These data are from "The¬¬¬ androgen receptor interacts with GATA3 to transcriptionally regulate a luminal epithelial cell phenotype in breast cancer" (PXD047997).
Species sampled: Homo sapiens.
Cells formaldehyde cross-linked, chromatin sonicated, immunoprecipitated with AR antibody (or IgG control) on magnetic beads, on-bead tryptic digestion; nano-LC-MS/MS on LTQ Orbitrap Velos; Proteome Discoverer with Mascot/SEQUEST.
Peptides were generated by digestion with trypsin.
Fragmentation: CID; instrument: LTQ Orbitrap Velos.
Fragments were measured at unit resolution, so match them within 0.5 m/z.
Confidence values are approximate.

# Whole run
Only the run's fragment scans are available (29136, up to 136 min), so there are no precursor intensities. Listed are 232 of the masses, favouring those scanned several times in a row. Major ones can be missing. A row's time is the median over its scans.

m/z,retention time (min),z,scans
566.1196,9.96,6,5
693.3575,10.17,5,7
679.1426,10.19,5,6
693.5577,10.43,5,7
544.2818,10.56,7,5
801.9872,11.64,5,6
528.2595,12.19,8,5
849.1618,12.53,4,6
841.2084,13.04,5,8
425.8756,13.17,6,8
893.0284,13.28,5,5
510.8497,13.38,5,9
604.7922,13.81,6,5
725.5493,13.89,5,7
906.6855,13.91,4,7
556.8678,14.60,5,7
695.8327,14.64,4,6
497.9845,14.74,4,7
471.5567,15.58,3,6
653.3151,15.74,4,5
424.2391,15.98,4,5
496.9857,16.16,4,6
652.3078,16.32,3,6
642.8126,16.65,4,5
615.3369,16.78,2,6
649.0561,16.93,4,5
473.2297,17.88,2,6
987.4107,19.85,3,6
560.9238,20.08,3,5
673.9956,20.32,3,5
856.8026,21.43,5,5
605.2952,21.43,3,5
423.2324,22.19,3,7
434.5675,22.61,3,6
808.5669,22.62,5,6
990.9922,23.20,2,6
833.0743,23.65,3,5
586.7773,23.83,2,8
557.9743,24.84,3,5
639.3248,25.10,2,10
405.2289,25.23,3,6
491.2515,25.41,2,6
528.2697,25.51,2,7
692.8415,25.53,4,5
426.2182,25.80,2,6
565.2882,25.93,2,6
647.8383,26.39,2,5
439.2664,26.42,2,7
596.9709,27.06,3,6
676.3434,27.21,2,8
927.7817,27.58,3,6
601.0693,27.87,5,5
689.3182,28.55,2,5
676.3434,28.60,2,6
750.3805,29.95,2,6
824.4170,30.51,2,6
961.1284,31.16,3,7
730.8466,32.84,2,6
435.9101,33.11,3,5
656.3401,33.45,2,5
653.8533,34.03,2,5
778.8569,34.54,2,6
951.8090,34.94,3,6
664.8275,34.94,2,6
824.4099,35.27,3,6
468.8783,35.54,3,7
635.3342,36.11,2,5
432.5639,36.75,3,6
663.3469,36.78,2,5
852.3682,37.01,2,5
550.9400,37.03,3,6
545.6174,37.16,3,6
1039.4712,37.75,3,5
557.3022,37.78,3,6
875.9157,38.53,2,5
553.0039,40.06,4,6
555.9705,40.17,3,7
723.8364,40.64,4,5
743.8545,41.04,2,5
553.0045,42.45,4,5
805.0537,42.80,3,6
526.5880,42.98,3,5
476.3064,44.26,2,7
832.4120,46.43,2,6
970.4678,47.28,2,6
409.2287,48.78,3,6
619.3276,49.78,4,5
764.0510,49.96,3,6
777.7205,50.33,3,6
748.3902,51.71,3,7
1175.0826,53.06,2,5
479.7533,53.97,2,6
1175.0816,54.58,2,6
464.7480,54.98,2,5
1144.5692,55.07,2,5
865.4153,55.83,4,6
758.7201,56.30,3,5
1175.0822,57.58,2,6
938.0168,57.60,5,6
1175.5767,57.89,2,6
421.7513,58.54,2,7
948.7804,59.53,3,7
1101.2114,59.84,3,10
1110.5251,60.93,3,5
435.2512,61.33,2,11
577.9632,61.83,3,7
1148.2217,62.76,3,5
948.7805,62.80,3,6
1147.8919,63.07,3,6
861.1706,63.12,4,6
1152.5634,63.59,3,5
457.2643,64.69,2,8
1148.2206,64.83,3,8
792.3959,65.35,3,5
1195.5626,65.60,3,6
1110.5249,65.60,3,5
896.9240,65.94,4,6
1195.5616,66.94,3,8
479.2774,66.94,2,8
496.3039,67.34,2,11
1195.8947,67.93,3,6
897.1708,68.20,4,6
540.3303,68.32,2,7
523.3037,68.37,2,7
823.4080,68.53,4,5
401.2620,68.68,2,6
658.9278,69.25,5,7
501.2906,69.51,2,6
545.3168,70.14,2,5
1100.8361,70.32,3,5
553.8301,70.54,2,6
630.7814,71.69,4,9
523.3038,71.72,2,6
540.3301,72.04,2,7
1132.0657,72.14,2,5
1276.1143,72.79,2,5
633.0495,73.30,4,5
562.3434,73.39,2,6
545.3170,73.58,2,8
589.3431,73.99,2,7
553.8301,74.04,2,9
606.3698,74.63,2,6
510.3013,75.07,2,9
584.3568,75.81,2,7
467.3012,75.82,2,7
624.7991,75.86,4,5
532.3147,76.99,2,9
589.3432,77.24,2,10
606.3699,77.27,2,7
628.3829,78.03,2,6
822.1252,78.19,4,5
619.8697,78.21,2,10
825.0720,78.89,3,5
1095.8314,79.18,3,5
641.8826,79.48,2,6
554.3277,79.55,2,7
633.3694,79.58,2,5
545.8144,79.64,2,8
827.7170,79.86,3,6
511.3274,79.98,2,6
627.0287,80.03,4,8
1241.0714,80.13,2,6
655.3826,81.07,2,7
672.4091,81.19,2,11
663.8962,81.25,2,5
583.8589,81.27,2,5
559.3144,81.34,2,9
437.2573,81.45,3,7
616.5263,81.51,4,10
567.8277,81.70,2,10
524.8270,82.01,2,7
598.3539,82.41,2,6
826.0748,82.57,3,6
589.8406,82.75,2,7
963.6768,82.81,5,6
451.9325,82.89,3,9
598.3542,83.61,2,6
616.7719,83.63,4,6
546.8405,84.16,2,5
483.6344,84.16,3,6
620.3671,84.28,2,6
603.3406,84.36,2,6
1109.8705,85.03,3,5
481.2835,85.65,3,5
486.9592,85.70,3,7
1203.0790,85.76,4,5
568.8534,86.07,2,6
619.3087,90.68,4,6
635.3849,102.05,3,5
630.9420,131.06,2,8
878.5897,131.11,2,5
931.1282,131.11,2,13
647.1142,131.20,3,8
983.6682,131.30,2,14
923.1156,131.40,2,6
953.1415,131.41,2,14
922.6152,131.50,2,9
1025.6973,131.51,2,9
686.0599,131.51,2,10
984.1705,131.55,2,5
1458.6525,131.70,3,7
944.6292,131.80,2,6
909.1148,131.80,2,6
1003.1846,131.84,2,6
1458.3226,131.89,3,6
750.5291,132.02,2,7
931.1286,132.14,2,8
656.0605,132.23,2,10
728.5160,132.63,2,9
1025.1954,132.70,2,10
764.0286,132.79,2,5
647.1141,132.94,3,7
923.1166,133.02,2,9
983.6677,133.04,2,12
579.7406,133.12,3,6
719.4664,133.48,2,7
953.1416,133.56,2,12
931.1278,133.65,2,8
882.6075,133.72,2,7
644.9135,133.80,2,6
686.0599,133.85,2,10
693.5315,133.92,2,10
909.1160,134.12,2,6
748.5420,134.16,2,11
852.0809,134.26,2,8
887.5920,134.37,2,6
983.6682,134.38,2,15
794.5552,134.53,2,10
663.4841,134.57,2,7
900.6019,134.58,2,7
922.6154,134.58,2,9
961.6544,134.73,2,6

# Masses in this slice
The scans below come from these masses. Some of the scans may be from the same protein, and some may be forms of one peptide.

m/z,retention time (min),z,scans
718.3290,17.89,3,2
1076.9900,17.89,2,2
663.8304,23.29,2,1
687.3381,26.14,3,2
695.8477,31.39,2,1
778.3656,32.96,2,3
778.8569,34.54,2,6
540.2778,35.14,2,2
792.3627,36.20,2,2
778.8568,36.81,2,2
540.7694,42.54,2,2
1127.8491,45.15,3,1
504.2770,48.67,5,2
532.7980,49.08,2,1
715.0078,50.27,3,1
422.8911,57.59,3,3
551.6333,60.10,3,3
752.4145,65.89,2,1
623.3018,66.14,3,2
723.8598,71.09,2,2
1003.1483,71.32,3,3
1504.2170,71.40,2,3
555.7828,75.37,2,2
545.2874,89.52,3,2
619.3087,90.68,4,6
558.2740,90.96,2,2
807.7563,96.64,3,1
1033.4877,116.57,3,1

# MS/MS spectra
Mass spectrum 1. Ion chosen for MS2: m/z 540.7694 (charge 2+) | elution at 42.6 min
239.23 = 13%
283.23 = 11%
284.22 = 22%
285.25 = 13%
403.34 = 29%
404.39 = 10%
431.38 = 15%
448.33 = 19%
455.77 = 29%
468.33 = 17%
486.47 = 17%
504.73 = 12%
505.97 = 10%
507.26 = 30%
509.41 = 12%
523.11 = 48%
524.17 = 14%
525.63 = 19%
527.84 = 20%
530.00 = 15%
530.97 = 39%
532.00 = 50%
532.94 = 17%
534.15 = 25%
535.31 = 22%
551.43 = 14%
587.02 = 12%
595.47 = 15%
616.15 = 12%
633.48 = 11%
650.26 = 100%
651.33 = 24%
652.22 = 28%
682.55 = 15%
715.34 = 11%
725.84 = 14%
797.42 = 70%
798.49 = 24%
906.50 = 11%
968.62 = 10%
Ions assigned: y4 (448.33) | y5 (535.31) | y6 (650.26) | y7 (797.42) | y8^2 (455.77) | b3 (284.22) | b4 (431.38) | b6 (633.48) | b9 (906.50) | a4 (403.34) | parent-H2O^2 (532.00) | y6 iso1 (651.33) | y7 iso1 (798.49)
Ranking:
  IGLFN(+0.98)SSADR, near certain

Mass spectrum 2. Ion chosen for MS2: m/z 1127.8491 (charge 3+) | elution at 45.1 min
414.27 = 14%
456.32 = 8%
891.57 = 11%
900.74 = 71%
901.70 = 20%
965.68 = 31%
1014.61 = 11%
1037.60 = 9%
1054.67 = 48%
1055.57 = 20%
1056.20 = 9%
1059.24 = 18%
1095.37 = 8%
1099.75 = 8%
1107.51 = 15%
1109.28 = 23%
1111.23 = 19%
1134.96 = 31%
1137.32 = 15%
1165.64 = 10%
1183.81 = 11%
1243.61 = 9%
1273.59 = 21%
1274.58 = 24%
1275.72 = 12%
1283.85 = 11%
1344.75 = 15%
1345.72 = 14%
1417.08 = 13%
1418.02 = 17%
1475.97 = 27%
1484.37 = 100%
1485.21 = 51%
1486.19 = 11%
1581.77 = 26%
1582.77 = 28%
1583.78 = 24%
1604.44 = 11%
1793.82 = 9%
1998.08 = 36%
Ions assigned: y12 (1273.59) | y13 (1344.75) | y17^2 (900.74) | y28^2 (1484.37) | b5 (414.27) | b11 (1037.60) | b12 (1165.64) | b16 (1581.77) | b21^2 (1054.67) | b28^2 (1417.08) | y17-H2O^2 (891.57) | y21-H2O^2 (1099.75) | b25-H2O^2 (1243.61) | y13 iso1 (1345.72) | b16 iso1 (1582.77)
Ranking:
  AAEAAPPTQEAQGETEPTEQAPDALEQAADTSR via the M+1 peak, long shot
  AAEAAPPTQEAQGETEPTEQAPDALEQ(+0.98)AADTSR, long shot
  AAEAAPPTQEAQGETEPTEQ(+0.98)APDALEQAADTSR, long shot

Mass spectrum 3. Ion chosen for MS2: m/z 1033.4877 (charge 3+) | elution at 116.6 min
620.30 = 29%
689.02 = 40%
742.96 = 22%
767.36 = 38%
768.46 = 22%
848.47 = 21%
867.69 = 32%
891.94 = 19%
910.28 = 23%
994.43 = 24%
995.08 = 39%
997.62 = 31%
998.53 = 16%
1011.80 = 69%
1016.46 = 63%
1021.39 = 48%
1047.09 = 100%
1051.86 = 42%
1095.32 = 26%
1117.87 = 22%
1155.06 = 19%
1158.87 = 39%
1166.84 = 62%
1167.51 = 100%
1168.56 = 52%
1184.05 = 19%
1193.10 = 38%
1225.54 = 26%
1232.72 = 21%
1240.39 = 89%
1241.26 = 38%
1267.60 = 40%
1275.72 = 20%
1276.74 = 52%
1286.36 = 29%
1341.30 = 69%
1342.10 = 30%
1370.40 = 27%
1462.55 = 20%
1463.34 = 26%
Ions assigned: y5 (620.30) | y6 (767.36) | y8 (997.62) | y10 (1167.51) | y12^2 (742.96) | y14^2 (867.69) | b17^2 (995.08) | b18^2 (1051.86) | b20^2 (1166.84) | b21^2 (1240.39) | b22^2 (1275.72) | b23^2 (1341.30) | b25^2 (1462.55) | y7-H2O (848.47) | b15-H2O^2 (891.94) | y6 iso1 (768.46) | y8 iso1 (998.53) | y10 iso1 (1168.56)
Ranking:
  NLHVDDQMAVIQYSWMGLMVFAMGWR, very likely

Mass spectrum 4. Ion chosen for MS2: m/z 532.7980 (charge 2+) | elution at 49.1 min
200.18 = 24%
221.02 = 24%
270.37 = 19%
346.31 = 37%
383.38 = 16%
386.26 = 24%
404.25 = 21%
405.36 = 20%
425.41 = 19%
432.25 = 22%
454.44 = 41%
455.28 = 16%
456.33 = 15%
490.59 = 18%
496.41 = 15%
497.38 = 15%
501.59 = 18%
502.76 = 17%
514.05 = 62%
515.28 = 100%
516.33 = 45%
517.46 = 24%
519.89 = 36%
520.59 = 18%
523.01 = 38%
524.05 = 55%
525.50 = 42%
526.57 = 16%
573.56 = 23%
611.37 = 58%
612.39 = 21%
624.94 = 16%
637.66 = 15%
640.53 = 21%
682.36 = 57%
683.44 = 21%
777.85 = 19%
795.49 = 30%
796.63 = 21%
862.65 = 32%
Ions assigned: y4 (425.41) | y5 (611.37) | y6 (682.36) | y7 (795.49) | b3 (270.37) | b4 (383.38) | b5 (454.44) | b6 (640.53) | parent-H2O^2 (524.05) | b5 iso1 (455.28) | y5 iso1 (612.39) | y6 iso1 (683.44)
Ranking:
  VGIIAWHPTA, near certain

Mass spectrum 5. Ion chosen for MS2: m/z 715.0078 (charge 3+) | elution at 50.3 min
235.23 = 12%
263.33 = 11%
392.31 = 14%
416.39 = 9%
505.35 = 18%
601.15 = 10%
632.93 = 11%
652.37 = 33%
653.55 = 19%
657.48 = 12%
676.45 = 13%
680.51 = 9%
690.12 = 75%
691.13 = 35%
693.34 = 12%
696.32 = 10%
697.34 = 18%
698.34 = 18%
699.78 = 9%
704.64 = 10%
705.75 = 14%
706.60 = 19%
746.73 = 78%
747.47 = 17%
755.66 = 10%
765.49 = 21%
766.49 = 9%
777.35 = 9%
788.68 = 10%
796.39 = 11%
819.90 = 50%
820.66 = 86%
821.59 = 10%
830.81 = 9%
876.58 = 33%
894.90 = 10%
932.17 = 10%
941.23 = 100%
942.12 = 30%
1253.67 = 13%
Ions assigned: y14^2 (690.12) | y15^2 (746.73) | y16^2 (819.90) | y18^2 (941.23) | b2 (263.33) | b3 (392.31) | b4 (505.35) | b5 (652.37) | b6 (765.49) | b14^2 (706.60) | y5-H2O (657.48) | y18-H2O^2 (932.17) | b6-H2O (747.47) | b14-H2O^2 (697.34) | a2 (235.23) | y17^2 or y8 (876.58) | b5 iso1 (653.55) | b6 iso1 (766.49)
Ranking:
  YVELFLN(+0.98)STAGASGGAYEHR, toss-up

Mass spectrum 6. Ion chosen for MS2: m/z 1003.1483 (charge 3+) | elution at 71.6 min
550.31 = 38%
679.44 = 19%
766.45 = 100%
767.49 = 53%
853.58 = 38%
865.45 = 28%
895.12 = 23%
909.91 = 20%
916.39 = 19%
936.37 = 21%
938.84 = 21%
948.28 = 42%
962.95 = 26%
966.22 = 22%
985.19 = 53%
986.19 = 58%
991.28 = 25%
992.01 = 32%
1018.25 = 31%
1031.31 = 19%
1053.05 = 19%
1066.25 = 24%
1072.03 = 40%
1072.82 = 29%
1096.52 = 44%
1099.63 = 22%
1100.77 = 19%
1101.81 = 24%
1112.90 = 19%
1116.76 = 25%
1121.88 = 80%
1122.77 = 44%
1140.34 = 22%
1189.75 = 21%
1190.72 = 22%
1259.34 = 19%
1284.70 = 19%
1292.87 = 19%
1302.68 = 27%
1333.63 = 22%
Ions assigned: y6 (550.31) | y7 (679.44) | y8 (766.45) | y9 (865.45) | y10 (936.37) | y16^2 (853.58) | y17^2 (909.91) | y20^2 (1096.52) | y25^2 (1333.63) | b11 (1189.75) | b12 (1302.68) | b19^2 (1072.03) | b20^2 (1121.88) | b12-H2O (1284.70) | b24-H2O^2 (1292.87) | y8 iso1 (767.49)
Ranking:
  DILSEASTMQLLQQQQQEAVSEGSSSGR, very likely

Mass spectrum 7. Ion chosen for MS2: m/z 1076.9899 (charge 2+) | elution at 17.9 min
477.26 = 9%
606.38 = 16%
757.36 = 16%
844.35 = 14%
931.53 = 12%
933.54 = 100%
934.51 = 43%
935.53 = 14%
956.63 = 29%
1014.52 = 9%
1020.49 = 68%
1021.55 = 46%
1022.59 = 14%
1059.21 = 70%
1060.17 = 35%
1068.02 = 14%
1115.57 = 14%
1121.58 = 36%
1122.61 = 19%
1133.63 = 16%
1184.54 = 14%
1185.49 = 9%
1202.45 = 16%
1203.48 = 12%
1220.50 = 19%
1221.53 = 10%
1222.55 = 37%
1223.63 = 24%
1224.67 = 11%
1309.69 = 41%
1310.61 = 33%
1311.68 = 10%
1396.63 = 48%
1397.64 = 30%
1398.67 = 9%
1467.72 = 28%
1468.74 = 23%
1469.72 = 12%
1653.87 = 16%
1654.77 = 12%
Ions assigned: y4 (477.26) | y5 (606.38) | y8 (933.54) | y9 (1020.49) | y10 (1121.58) | y11 (1222.55) | y12 (1309.69) | y13 (1396.63) | y14 (1467.72) | y16 (1653.87) | y18^2 (956.63) | b7 (757.36) | b8 (844.35) | b9 (931.53) | b11 (1133.63) | b12 (1220.50) | b10-H2O (1014.52) | b11-H2O (1115.57) | parent-H2O^2 (1068.02) | y8 iso1 (934.51) | y9 iso1 (1021.55) | y10 iso1 (1122.61) | b12 iso1 (1221.53) | y11 iso1 (1223.63) | y12 iso1 (1310.61) | y13 iso1 (1397.64) | y14 iso1 (1468.74) | y16 iso1 (1654.77)
Ranking:
  LQEEGEASSTTSPTEETTQK, near certain

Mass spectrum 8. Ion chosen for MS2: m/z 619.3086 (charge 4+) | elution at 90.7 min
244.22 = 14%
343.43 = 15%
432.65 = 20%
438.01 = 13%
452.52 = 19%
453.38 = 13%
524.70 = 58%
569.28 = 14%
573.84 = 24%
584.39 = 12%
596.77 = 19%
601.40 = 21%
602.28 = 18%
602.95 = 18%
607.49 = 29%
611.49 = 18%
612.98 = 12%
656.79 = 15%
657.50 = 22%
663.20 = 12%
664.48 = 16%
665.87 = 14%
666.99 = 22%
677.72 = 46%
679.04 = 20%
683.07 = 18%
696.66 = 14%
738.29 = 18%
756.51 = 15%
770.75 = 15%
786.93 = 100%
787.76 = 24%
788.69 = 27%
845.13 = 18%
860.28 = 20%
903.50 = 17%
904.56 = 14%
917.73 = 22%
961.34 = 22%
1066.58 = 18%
Ions assigned: y2 (244.22) | y3 (343.43) | y6 (657.50) | y15^2 (860.28) | y16^2 (917.73) | b7 (756.51) | b8 (903.50) | b8^2 (452.52) | b12^2 (696.66) | b7-H2O or y13^2 (738.29) | b19^2 or y10-NH3 (1066.58)
Ranking:
  SHMVSVDFPEMMAEIISVQVPK, very likely

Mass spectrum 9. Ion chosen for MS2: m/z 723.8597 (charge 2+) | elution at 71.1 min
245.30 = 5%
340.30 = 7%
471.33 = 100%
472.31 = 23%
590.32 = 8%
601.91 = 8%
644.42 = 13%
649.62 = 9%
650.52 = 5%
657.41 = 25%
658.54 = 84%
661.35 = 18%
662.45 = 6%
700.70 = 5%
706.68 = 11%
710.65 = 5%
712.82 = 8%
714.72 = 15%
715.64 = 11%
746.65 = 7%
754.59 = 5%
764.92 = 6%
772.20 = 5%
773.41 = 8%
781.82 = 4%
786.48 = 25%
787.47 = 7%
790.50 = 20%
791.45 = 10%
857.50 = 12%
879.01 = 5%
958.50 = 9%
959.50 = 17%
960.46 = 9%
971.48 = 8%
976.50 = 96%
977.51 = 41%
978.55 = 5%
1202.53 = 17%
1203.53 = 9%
Ions assigned: y2 (245.30) | y4 (471.33) | y6 (657.41) | y7 (786.48) | y8 (857.50) | y9 (971.48) | b5 (590.32) | b6 (661.35) | b7 (790.50) | b9 (976.50) | b11 (1202.53) | b6-NH3 (644.42) | b7-NH3 (773.41) | b9-H2O (958.50) | b9-NH3 (959.50) | parent-H2O^2 (714.72) | y4 iso1 (472.31) | b6 iso1 (662.45) | y7 iso1 (787.47) | b7 iso1 (791.45) | b9-NH3 iso1 (960.46) | b9 iso1 (977.51) | b11 iso1 (1203.53)
Ranking:
  TLNFNAEGEPELL, near certain

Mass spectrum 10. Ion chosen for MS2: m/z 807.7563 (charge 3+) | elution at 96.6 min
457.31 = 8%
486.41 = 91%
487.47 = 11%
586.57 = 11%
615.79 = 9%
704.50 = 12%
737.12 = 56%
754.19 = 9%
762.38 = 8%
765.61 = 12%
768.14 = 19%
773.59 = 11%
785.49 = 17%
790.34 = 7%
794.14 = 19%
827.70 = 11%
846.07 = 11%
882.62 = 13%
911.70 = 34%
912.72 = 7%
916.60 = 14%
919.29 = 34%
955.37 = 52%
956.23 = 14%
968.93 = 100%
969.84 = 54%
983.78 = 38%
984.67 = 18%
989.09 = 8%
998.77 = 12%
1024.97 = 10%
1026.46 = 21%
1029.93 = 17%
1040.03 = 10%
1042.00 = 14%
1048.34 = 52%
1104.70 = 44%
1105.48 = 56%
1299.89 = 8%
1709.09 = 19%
Ions assigned: y4 (486.41) | y14^2 (790.34) | b7 (785.49) | b9 (955.37) | b10 (1026.46) | b13^2 (704.50) | b14^2 (754.19) | b17^2 (919.29) | b18^2 (968.93) | y4 iso1 (487.47) | b9 iso1 (956.23)
Ranking:
  TALEQELGLAAYFVSNEVPLEK, toss-up

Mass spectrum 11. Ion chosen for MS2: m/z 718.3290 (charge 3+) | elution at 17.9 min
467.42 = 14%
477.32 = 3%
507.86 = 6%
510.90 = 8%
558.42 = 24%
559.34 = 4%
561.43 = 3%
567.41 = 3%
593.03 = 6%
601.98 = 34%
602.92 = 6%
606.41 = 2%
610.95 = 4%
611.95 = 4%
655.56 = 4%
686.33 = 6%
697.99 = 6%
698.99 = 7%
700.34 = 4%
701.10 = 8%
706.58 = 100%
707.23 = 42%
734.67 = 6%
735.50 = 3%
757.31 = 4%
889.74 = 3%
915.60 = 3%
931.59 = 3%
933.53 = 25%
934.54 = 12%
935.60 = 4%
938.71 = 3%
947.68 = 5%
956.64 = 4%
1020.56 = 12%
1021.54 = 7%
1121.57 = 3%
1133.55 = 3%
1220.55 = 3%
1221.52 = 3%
The same neutral mass as scan 7, in a different charge state and at about the same time. Shared peaks include that scan's b11, b12, y4, y5, y8, y9, y10 and y18^2.
Ions assigned: y4 (477.32) | y5 (606.41) | y8 (933.53) | y8^2 (467.42) | y9 (1020.56) | y10 (1121.57) | y10^2 (561.43) | y12^2 (655.56) | y13^2 (698.99) | y14^2 (734.67) | y18^2 (956.64) | b6 (686.33) | b7 (757.31) | b11 (1133.55) | b11^2 (567.41) | b12 (1220.55) | b12^2 (610.95) | b11-H2O^2 (558.42) | b12-H2O^2 (601.98) | y8 iso1 (934.54) | y9 iso1 (1021.54) | b12 iso1 (1221.52)
Ranking:
  LQEEGEASSTTSPTEETTQK, near certain

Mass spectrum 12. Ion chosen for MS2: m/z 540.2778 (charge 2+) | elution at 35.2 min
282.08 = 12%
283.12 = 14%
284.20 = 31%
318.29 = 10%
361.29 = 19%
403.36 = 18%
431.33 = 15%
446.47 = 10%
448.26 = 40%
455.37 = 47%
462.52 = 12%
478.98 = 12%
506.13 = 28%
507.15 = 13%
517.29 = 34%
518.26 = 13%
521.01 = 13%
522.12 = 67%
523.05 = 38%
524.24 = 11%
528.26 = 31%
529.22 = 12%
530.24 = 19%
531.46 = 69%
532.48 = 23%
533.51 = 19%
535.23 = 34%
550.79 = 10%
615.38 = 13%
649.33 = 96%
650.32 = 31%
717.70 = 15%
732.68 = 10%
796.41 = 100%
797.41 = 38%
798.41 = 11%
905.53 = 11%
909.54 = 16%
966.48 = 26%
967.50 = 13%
Compared with scan 1, this peptide measures about 0.98 Da lighter. Shared peaks include scan 1's b3, b4, y4, y5 and y8^2.
Ions assigned: y3 (361.29) | y4 (448.26) | y5 (535.23) | y6 (649.33) | y7 (796.41) | y8 (909.54) | y8^2 (455.37) | y9 (966.48) | b3 (284.20) | b4 (431.33) | b9 (905.53) | b6-NH3 (615.38) | a4 (403.36) | parent-H2O^2 (531.46) | y6 iso1 (650.32) | y7 iso1 (797.41) | y9 iso1 (967.50)
Ranking:
  IGLFNSSADR, near certain

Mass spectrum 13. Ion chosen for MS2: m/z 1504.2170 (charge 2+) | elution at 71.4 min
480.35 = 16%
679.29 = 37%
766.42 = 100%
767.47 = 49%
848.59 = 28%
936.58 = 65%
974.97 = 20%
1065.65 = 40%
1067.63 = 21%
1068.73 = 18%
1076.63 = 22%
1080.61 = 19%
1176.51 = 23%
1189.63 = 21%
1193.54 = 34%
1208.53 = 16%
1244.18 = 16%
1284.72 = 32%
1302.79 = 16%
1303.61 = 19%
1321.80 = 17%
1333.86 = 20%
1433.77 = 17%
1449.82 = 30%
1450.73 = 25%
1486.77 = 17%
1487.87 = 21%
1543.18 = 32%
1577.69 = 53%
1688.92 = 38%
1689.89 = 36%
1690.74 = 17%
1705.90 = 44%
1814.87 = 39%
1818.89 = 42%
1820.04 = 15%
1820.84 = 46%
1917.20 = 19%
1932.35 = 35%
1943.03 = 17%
The same neutral mass as scan 6, in a different charge state and at about the same time. Shared peaks include scan 6's b11, b12, y7, y8, y10 and y25^2.
Ions assigned: y7 (679.29) | y8 (766.42) | y10 (936.58) | y11 (1065.65) | y12 (1193.54) | y13 (1321.80) | y14 (1449.82) | y15 (1577.69) | y16 (1705.90) | y17 (1818.89) | y18 (1932.35) | y25^2 (1333.86) | b10 (1076.63) | b11 (1189.63) | b12 (1302.79) | b16 (1814.87) | b17 (1943.03) | y9-NH3 (848.59) | y12-NH3 (1176.51) | y13-H2O (1303.61) | b12-H2O (1284.72) | y8 iso1 (767.47) | y14 iso1 (1450.73) | y17 iso1 (1820.04)
Ranking:
  DILSEASTMQLLQQQQQEAVSEGSSSGR, very likely

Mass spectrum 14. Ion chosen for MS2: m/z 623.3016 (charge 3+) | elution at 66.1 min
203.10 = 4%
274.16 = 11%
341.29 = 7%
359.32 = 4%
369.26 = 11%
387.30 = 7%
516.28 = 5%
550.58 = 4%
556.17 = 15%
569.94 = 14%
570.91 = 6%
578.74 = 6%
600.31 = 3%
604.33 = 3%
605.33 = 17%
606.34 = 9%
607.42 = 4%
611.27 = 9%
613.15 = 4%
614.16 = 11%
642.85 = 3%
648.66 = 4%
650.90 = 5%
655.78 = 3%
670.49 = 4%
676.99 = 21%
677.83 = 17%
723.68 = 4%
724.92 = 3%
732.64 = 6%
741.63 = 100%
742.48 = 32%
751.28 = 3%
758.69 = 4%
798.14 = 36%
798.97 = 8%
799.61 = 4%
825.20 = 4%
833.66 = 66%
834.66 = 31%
Ions assigned: y9^2 (569.94) | y11^2 (676.99) | y12^2 (741.63) | y13^2 (798.14) | y14^2 (833.66) | y14^3 (556.17) | b2 (203.10) | b3 (274.16) | b4 (387.30) | b5 (516.28) | b4-H2O (369.26)
Ranking:
  SDALETLGFLN(+0.98)HYQMK, toss-up
  SDALETLGFLNHYQ(+0.98)MK, long shot
Positional isomers that this scan does not fully resolve.

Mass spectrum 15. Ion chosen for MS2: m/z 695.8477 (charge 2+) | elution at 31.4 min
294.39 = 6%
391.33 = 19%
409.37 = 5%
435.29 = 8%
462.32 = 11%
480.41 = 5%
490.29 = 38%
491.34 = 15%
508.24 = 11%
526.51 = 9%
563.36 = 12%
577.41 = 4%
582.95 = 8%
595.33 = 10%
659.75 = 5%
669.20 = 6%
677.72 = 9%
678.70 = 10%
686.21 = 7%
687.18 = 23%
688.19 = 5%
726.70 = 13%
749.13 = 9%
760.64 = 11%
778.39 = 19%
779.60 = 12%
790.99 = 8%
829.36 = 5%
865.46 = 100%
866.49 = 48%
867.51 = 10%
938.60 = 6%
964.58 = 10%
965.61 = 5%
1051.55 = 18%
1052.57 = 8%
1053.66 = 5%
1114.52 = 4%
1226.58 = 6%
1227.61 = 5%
Ions assigned: nothing assigned
Ranking: no peptide assigned

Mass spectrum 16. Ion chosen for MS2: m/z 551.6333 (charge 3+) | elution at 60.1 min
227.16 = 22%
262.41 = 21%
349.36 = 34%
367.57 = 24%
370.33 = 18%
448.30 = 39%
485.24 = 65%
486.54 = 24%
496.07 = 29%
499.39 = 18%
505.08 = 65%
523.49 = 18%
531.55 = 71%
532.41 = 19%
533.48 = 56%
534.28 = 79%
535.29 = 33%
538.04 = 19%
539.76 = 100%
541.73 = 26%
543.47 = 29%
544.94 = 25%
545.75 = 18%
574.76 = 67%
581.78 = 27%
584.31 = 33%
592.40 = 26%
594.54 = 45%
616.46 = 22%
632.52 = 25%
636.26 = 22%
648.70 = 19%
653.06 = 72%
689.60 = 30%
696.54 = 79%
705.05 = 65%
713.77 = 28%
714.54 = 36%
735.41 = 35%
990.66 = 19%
Ions assigned: y2 (262.41) | y3 (349.36) | y4 (448.30) | y5 (505.08) | y6 (592.40) | y14^2 (713.77) | b2 (227.16) | b6 (689.60) | b9 (990.66) | b9^2 (496.07) | b10^2 (531.55) | b11^2 (574.76) | b13^2 (653.06) | b14^2 (696.54) | b12-H2O^2 (594.54)
Ranking:
  LLIYS(+27.99)ASTLASGVSSR, toss-up
  LLIYSAS(+27.99)TLASGVSSR, long shot
  LLIYSAST(+27.99)LASGVSSR, long shot
Positional isomers that this scan does not fully resolve.

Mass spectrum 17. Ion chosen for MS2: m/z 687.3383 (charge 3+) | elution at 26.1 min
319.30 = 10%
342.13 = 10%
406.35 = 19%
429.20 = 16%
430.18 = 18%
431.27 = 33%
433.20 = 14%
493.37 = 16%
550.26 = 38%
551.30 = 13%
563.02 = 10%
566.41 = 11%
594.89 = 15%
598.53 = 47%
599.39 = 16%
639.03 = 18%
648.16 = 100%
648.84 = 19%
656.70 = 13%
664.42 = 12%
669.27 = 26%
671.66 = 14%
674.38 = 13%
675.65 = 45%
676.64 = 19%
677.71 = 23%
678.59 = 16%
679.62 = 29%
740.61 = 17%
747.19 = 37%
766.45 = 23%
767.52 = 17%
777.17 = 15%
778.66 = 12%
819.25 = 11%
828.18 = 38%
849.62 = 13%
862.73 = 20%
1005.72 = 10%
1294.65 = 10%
Compared with scan 6, this peptide measures about 947.43 Da lighter. Shared peaks include that scan's y6 and y8. Shifted by that mass, divided by the ion's charge: that scan's b19^2 to 598.53 (b10^2 here), b20^2 to 648.16 (b11^2 here).
Ions assigned: y3 (319.30) | y4 (406.35) | y5 (493.37) | y6 (550.26) | y8 (766.45) | y9^2 (433.20) | b9^2 (563.02) | b10^2 (598.53) | b11 (1294.65) | b11^2 (648.16) | b15^2 (828.18) | b7-H2O (849.62) | b11-H2O^2 (639.03) | b13-H2O^2 (747.19) | b15-H2O^2 (819.25) | b16-H2O^2 (862.73) | y6 iso1 (551.30)
Ranking:
  QLLQQQQQEAVSEGSSSGR, very likely

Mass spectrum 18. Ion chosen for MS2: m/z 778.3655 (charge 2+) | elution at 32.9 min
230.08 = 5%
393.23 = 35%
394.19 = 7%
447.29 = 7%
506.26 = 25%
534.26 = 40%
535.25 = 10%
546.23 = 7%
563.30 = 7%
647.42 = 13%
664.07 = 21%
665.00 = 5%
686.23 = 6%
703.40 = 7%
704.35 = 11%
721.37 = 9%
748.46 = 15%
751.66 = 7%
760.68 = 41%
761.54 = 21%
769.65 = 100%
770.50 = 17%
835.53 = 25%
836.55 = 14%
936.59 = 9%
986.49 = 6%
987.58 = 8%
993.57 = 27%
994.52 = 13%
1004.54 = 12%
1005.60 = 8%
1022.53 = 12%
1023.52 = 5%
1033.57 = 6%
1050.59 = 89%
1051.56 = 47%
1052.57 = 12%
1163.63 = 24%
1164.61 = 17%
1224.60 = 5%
Ions assigned: y4 (447.29) | y5 (534.26) | y6 (647.42) | y7 (748.46) | y8 (835.53) | y9 (936.59) | y10 (993.57) | y11 (1050.59) | y12 (1163.63) | y13^2 (664.07) | b2 (230.08) | b3 (393.23) | b4 (506.26) | b5 (563.30) | b7 (721.37) | b10 (1022.53) | b12 (1224.60) | y11-NH3 (1033.57) | b5-NH3 (546.23) | b7-H2O (703.40) | b7-NH3 (704.35) | b10-H2O (1004.54) | parent-H2O^2 (769.65) | b3 iso1 (394.19) | y5 iso1 (535.25) | y8 iso1 (836.55) | y10 iso1 (994.52) | b10-H2O iso1 (1005.60) | b10 iso1 (1023.52) | y11 iso1 (1051.56) | y12 iso1 (1164.61)
Ranking:
  DNYLGGTSTISDNAK, near certain

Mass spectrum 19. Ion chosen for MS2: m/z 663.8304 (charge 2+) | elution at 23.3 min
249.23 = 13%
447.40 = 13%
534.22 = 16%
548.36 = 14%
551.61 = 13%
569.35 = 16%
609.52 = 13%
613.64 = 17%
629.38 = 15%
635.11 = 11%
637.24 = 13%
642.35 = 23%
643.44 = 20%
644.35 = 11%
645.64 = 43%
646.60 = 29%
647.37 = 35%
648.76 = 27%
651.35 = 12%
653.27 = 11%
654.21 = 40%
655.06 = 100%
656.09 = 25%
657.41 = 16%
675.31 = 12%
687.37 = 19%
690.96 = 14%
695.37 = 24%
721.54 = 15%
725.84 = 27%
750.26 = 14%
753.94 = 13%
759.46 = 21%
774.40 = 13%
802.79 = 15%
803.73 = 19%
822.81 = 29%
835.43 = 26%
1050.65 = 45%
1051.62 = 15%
Relative to scan 18, this peptide measures about 229.07 Da lighter. Recurring here: that scan's y4, y5, y6, y8 and y11.
Ions assigned: y4 (447.40) | y5 (534.22) | y6 (647.37) | y8 (835.43) | y11 (1050.65) | y6-H2O (629.38) | a2 (249.23) | parent-H2O^2 (655.06) | y11 iso1 (1051.62)
Ranking:
  YLGGTSTISDNAK, likely

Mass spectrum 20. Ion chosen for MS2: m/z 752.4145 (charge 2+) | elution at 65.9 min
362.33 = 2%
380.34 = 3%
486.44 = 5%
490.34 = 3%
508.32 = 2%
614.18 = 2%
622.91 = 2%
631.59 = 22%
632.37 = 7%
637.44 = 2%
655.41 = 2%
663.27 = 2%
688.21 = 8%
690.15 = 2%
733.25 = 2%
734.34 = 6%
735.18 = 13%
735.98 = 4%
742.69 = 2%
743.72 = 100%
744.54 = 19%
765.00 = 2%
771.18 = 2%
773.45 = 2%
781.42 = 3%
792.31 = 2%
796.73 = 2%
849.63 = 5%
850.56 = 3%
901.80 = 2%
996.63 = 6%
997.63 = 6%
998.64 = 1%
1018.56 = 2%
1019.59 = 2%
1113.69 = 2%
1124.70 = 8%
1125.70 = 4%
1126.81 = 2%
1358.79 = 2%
Ions assigned: y4 (486.44) | y7 (849.63) | y8 (996.63) | y9 (1124.70) | y10^2 (631.59) | y11^2 (688.21) | b3 (380.34) | b4 (508.32) | b5 (655.41) | b8 (1018.56) | b4-H2O (490.34) | parent-H2O^2 (743.72) | y7 iso1 (850.56) | b8 iso1 (1019.59) | y9 iso1 (1125.70)
Ranking:
  ELHQFTFDLLIK, near certain

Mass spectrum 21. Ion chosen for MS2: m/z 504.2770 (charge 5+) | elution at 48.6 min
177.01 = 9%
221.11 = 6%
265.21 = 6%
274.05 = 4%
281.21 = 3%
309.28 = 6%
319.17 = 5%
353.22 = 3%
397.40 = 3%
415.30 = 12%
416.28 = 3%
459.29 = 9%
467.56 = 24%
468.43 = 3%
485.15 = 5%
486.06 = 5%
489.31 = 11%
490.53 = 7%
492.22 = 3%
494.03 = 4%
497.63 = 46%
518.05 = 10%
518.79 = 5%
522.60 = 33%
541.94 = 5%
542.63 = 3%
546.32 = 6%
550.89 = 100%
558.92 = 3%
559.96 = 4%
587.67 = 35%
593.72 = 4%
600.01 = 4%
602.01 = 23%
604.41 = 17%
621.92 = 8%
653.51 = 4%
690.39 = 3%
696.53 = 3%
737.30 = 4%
Ions assigned: nothing assigned
Ranking: unknown

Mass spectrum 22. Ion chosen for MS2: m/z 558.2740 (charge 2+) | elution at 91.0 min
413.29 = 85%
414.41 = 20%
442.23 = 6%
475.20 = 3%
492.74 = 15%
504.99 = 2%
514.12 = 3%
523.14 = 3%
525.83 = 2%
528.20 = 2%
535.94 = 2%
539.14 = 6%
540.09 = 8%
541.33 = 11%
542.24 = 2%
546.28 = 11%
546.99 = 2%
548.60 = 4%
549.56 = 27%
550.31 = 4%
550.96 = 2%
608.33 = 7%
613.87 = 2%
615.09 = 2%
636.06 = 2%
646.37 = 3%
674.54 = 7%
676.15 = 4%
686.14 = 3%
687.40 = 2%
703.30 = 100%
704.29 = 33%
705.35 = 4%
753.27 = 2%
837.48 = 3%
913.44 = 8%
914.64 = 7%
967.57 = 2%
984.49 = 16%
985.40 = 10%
Ions assigned: y4 (413.29) | y6 (674.54) | y7 (837.48) | b3 (442.23) | b5 (703.30) | b7 (913.44) | b8 (984.49) | b4-NH3 (539.14) | a4 (528.20) | parent-H2O^2 (549.56) | y4 iso1 (414.41) | b5 iso1 (704.29) | b8 iso1 (985.40)
Ranking:
  DYYNFPLAL, near certain

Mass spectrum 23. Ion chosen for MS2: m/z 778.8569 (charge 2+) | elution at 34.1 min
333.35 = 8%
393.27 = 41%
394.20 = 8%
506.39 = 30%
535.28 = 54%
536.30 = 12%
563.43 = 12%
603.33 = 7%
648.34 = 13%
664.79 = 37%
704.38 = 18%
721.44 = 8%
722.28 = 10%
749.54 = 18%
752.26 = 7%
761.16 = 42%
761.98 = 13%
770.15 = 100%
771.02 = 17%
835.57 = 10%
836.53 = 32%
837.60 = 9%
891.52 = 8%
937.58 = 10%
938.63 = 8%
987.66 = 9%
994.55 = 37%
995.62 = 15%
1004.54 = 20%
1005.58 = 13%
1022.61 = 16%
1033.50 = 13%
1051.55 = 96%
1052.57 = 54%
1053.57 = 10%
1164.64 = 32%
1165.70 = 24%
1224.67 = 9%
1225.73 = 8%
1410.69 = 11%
Relative to scan 18, this peptide measures about 0.98 Da heavier. Recurring here: that scan's b3, b4, b5, b7, b10 and b12.
Ions assigned: y3 (333.35) | y5 (535.28) | y6 (648.34) | y7 (749.54) | y8 (836.53) | y9 (937.58) | y10 (994.55) | y11 (1051.55) | y12 (1164.64) | y13^2 (664.79) | b3 (393.27) | b4 (506.39) | b5 (563.43) | b7 (721.44) | b10 (1022.61) | b12 (1224.67) | b14 (1410.69) | y11-H2O (1033.50) | b6-NH3 (603.33) | b7-NH3 (704.38) | b9-H2O (891.52) | b10-H2O (1004.54) | parent-H2O^2 (770.15) | b3 iso1 (394.20) | y5 iso1 (536.30) | y8 iso1 (837.60) | y10 iso1 (995.62) | y11 iso1 (1052.57) | y12 iso1 (1165.70) | b12 iso1 (1225.73)
Ranking:
  DNYLGGTSTISDN(+0.98)AK, very likely

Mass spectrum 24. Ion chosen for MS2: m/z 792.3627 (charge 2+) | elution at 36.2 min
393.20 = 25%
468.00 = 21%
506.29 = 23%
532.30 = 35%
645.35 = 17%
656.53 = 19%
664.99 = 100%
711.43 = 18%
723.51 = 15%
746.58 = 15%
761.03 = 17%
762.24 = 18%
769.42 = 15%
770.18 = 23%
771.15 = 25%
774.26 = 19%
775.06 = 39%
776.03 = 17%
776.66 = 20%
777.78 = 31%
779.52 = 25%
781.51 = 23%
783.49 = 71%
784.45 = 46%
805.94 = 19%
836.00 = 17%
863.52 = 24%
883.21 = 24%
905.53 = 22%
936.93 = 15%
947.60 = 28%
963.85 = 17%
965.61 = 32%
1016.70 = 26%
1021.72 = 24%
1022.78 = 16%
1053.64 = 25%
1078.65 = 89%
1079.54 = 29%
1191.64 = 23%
Ions assigned: y8 (863.52) | y10 (1021.72) | y11 (1078.65) | y12 (1191.64) | b3 (393.20) | b4 (506.29) | parent-H2O^2 (783.49) | y10 iso1 (1022.78) | y11 iso1 (1079.54)
Ranking:
  DNYLGGTSTIS(+27.99)DNAK, long shot
  DNYLGGTST(+27.99)ISDNAK, long shot
Positional isomers that this scan does not fully resolve.

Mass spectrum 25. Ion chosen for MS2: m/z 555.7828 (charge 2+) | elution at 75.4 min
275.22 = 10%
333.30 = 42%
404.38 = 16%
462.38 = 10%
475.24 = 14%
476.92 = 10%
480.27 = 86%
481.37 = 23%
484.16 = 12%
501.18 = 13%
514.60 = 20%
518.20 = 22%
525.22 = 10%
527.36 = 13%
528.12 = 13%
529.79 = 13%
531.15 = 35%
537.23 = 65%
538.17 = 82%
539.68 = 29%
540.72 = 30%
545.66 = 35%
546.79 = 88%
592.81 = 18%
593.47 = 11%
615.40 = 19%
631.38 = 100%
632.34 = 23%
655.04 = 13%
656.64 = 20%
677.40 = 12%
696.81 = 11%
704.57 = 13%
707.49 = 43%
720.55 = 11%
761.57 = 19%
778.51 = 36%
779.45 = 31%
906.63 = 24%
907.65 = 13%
Ions assigned: y3 (333.30) | y4 (480.27) | y5 (593.47) | y6 (707.49) | b4 (404.38) | b5 (518.20) | b6 (631.38) | b7 (778.51) | b8 (906.63) | y4-H2O (462.38) | b7-NH3 (761.57) | parent-H2O^2 (546.79) | y4 iso1 (481.37) | b6 iso1 (632.34) | b8 iso1 (907.65)
Ranking:
  GAFQNLFQSV, near certain

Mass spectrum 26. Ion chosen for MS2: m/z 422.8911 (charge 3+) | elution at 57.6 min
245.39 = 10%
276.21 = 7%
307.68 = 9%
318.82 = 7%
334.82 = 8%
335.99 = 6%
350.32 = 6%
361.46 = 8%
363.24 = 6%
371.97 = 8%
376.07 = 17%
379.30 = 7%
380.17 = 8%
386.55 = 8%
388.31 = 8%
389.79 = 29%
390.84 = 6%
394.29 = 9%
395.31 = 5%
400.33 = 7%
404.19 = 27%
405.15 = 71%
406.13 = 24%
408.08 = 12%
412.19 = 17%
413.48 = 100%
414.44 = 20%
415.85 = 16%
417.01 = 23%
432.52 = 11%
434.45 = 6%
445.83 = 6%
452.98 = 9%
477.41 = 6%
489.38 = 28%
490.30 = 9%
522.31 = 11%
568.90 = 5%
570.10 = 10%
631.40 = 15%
Relative to scan 25, the neutral mass is about 156.10 Da heavier. The peaks in common include scan 25's b4 and b6. Moved by the same mass: scan 25's y3 to 489.38 (y4 here).
Ions assigned: y3 (361.46) | y4 (489.38) | y4^2 (245.39) | y5^2 (318.82) | y7^2 (432.52) | y9^2 (570.10) | b3 (276.21) | b4 (404.19) | b6 (631.40) | b7^2 (389.79) | parent-H2O^3 (417.01) | y4 iso1 (490.30)
Ranking:
  GAFQNLFQSVR, near certain

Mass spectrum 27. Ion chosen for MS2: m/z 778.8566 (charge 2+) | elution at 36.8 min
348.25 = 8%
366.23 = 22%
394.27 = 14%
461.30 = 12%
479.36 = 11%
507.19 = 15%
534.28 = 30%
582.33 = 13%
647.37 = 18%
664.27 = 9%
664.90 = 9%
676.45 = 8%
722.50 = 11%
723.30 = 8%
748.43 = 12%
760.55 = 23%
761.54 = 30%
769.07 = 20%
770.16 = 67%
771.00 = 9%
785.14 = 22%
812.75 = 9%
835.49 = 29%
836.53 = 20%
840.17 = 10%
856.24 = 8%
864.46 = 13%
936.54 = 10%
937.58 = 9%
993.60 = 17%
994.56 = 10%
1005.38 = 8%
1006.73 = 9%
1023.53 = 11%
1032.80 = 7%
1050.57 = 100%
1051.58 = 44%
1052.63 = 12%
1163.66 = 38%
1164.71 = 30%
Against scan 18, this peptide measures about 0.98 Da heavier. The peaks in common include scan 18's y5, y6, y7, y8, y9, y10, y11 and y12.
Ions assigned: y5 (534.28) | y6 (647.37) | y7 (748.43) | y8 (835.49) | y9 (936.54) | y10 (993.60) | y11 (1050.57) | y12 (1163.66) | y12^2 (582.33) | b3 (394.27) | b4 (507.19) | b7 (722.50) | b10 (1023.53) | a3 (366.23) | a4 (479.36) | parent-H2O^2 (770.16) | y8 iso1 (836.53) | y10 iso1 (994.56) | y11 iso1 (1051.58) | y12 iso1 (1164.71)
Ranking:
  DN(+0.98)YLGGTSTISDNAK, very likely

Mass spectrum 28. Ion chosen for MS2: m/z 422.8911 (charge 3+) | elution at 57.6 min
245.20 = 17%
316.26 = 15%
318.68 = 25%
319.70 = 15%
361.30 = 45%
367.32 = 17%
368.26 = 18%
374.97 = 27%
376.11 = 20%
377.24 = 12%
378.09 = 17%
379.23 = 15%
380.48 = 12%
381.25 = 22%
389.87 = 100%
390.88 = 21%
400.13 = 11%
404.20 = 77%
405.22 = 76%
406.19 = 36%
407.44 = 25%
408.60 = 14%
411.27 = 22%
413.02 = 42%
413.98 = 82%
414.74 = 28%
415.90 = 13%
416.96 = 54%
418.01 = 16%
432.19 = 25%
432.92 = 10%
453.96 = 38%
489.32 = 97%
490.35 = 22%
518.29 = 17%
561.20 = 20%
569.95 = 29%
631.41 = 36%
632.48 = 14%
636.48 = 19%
Same precursor as scan 26 and at about the same time. Recurring here: scan 26's b4, b6, b7^2, y3, y4, y5^2 and y9^2.
Ions assigned: y3 (361.30) | y4 (489.32) | y5 (636.48) | y5^2 (318.68) | y9^2 (569.95) | b4 (404.20) | b5 (518.29) | b6 (631.41) | b6^2 (316.26) | b7^2 (389.87) | b8^2 (453.96) | parent-H2O^3 (416.96) | y4 iso1 (490.35) | b6 iso1 (632.48)
Ranking:
  GAFQNLFQSVR, near certain

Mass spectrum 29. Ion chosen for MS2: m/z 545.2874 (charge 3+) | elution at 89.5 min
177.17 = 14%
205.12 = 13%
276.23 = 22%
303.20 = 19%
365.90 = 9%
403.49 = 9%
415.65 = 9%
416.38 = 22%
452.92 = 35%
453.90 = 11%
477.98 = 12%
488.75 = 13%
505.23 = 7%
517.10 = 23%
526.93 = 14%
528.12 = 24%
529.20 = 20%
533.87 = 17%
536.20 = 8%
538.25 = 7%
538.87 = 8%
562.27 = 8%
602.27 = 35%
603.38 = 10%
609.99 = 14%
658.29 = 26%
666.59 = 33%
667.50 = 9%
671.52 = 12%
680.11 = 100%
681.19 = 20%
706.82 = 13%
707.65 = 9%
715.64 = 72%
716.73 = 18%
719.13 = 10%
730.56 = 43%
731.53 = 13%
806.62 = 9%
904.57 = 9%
Ions assigned: y3 (416.38) | y7 (904.57) | y7^2 (452.92) | y8^2 (517.10) | b5 (602.27) | b6^2 (365.90) | b10^2 (609.99) | b6 or b12^2 (730.56) | b5 iso1 (603.38)
Ranking:
  RMLSNKPQ(+0.98)DFQIR, long shot
  RMLSN(+0.98)KPQDFQIR, long shot
Positional isomers that this scan does not fully resolve.

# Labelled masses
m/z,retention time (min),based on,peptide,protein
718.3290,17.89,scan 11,LQEEGEASSTTSPTEETTQK,AR
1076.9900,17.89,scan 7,LQEEGEASSTTSPTEETTQK,AR
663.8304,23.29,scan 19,YLGGTSTISDNAK (uncertain),"AR, if the peptide is right"
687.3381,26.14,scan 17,QLLQQQQQEAVSEGSSSGR,AR
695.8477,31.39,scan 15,unlabelled,-
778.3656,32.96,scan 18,DNYLGGTSTISDNAK,AR
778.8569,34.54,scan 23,DNYLGGTSTISDN(+0.98)AK,AR
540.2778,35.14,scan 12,IGLFNSSADR,GYS1
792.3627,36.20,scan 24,DNYLGGTSTIS(+27.99)DNAK (only a guess),"AR, if the peptide is right"
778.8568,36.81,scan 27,DN(+0.98)YLGGTSTISDNAK,AR
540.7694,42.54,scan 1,IGLFN(+0.98)SSADR,GYS1
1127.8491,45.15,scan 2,AAEAAPPTQEAQGETEPTEQAPDALEQAADTSR via the M+1 peak (only a guess),"CCAR2, if the peptide is right"
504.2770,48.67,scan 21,unlabelled,-
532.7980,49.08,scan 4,VGIIAWHPTA,CORO1B
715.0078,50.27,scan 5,YVELFLN(+0.98)STAGASGGAYEHR (only a guess),"HNRNPH1, if the peptide is right"
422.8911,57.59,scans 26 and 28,GAFQNLFQSVR,AR
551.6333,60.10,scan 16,LLIYS(+27.99)ASTLASGVSSR (site uncertain),-
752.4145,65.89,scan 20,ELHQFTFDLLIK,AR
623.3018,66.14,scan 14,SDALETLGFLN(+0.98)HYQMK (site uncertain),HNRNPL
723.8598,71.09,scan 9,TLNFNAEGEPELL,"CA2 of Bos taurus, a contaminant"
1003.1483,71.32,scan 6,DILSEASTMQLLQQQQQEAVSEGSSSGR,AR
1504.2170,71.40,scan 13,DILSEASTMQLLQQQQQEAVSEGSSSGR,AR
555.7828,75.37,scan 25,GAFQNLFQSV,AR
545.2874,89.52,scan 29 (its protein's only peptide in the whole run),RMLSNKPQ(+0.98)DFQIR (only a guess),"MYOF, if the peptide is right (rests on one peptide)"
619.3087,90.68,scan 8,SHMVSVDFPEMMAEIISVQVPK,AR
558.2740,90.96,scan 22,DYYNFPLAL,AR
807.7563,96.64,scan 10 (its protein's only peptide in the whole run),TALEQELGLAAYFVSNEVPLEK (uncertain),"GREB1, if the peptide is right (rests on one peptide)"
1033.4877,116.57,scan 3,NLHVDDQMAVIQYSWMGLMVFAMGWR,AR

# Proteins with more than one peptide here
- Scans 3, 6, 7, 8, 11, 13, 17, 18, 20, 22, 23, 25, 26, 27 and 28: 10 peptides of Androgen receptor (AR, P10275). These scans cover residues 21-31, 183-210, 223-237, 363-371, 640-659, 728-753 and 873-906 of its 920 residues. Scans 19 and 24 may belong here too.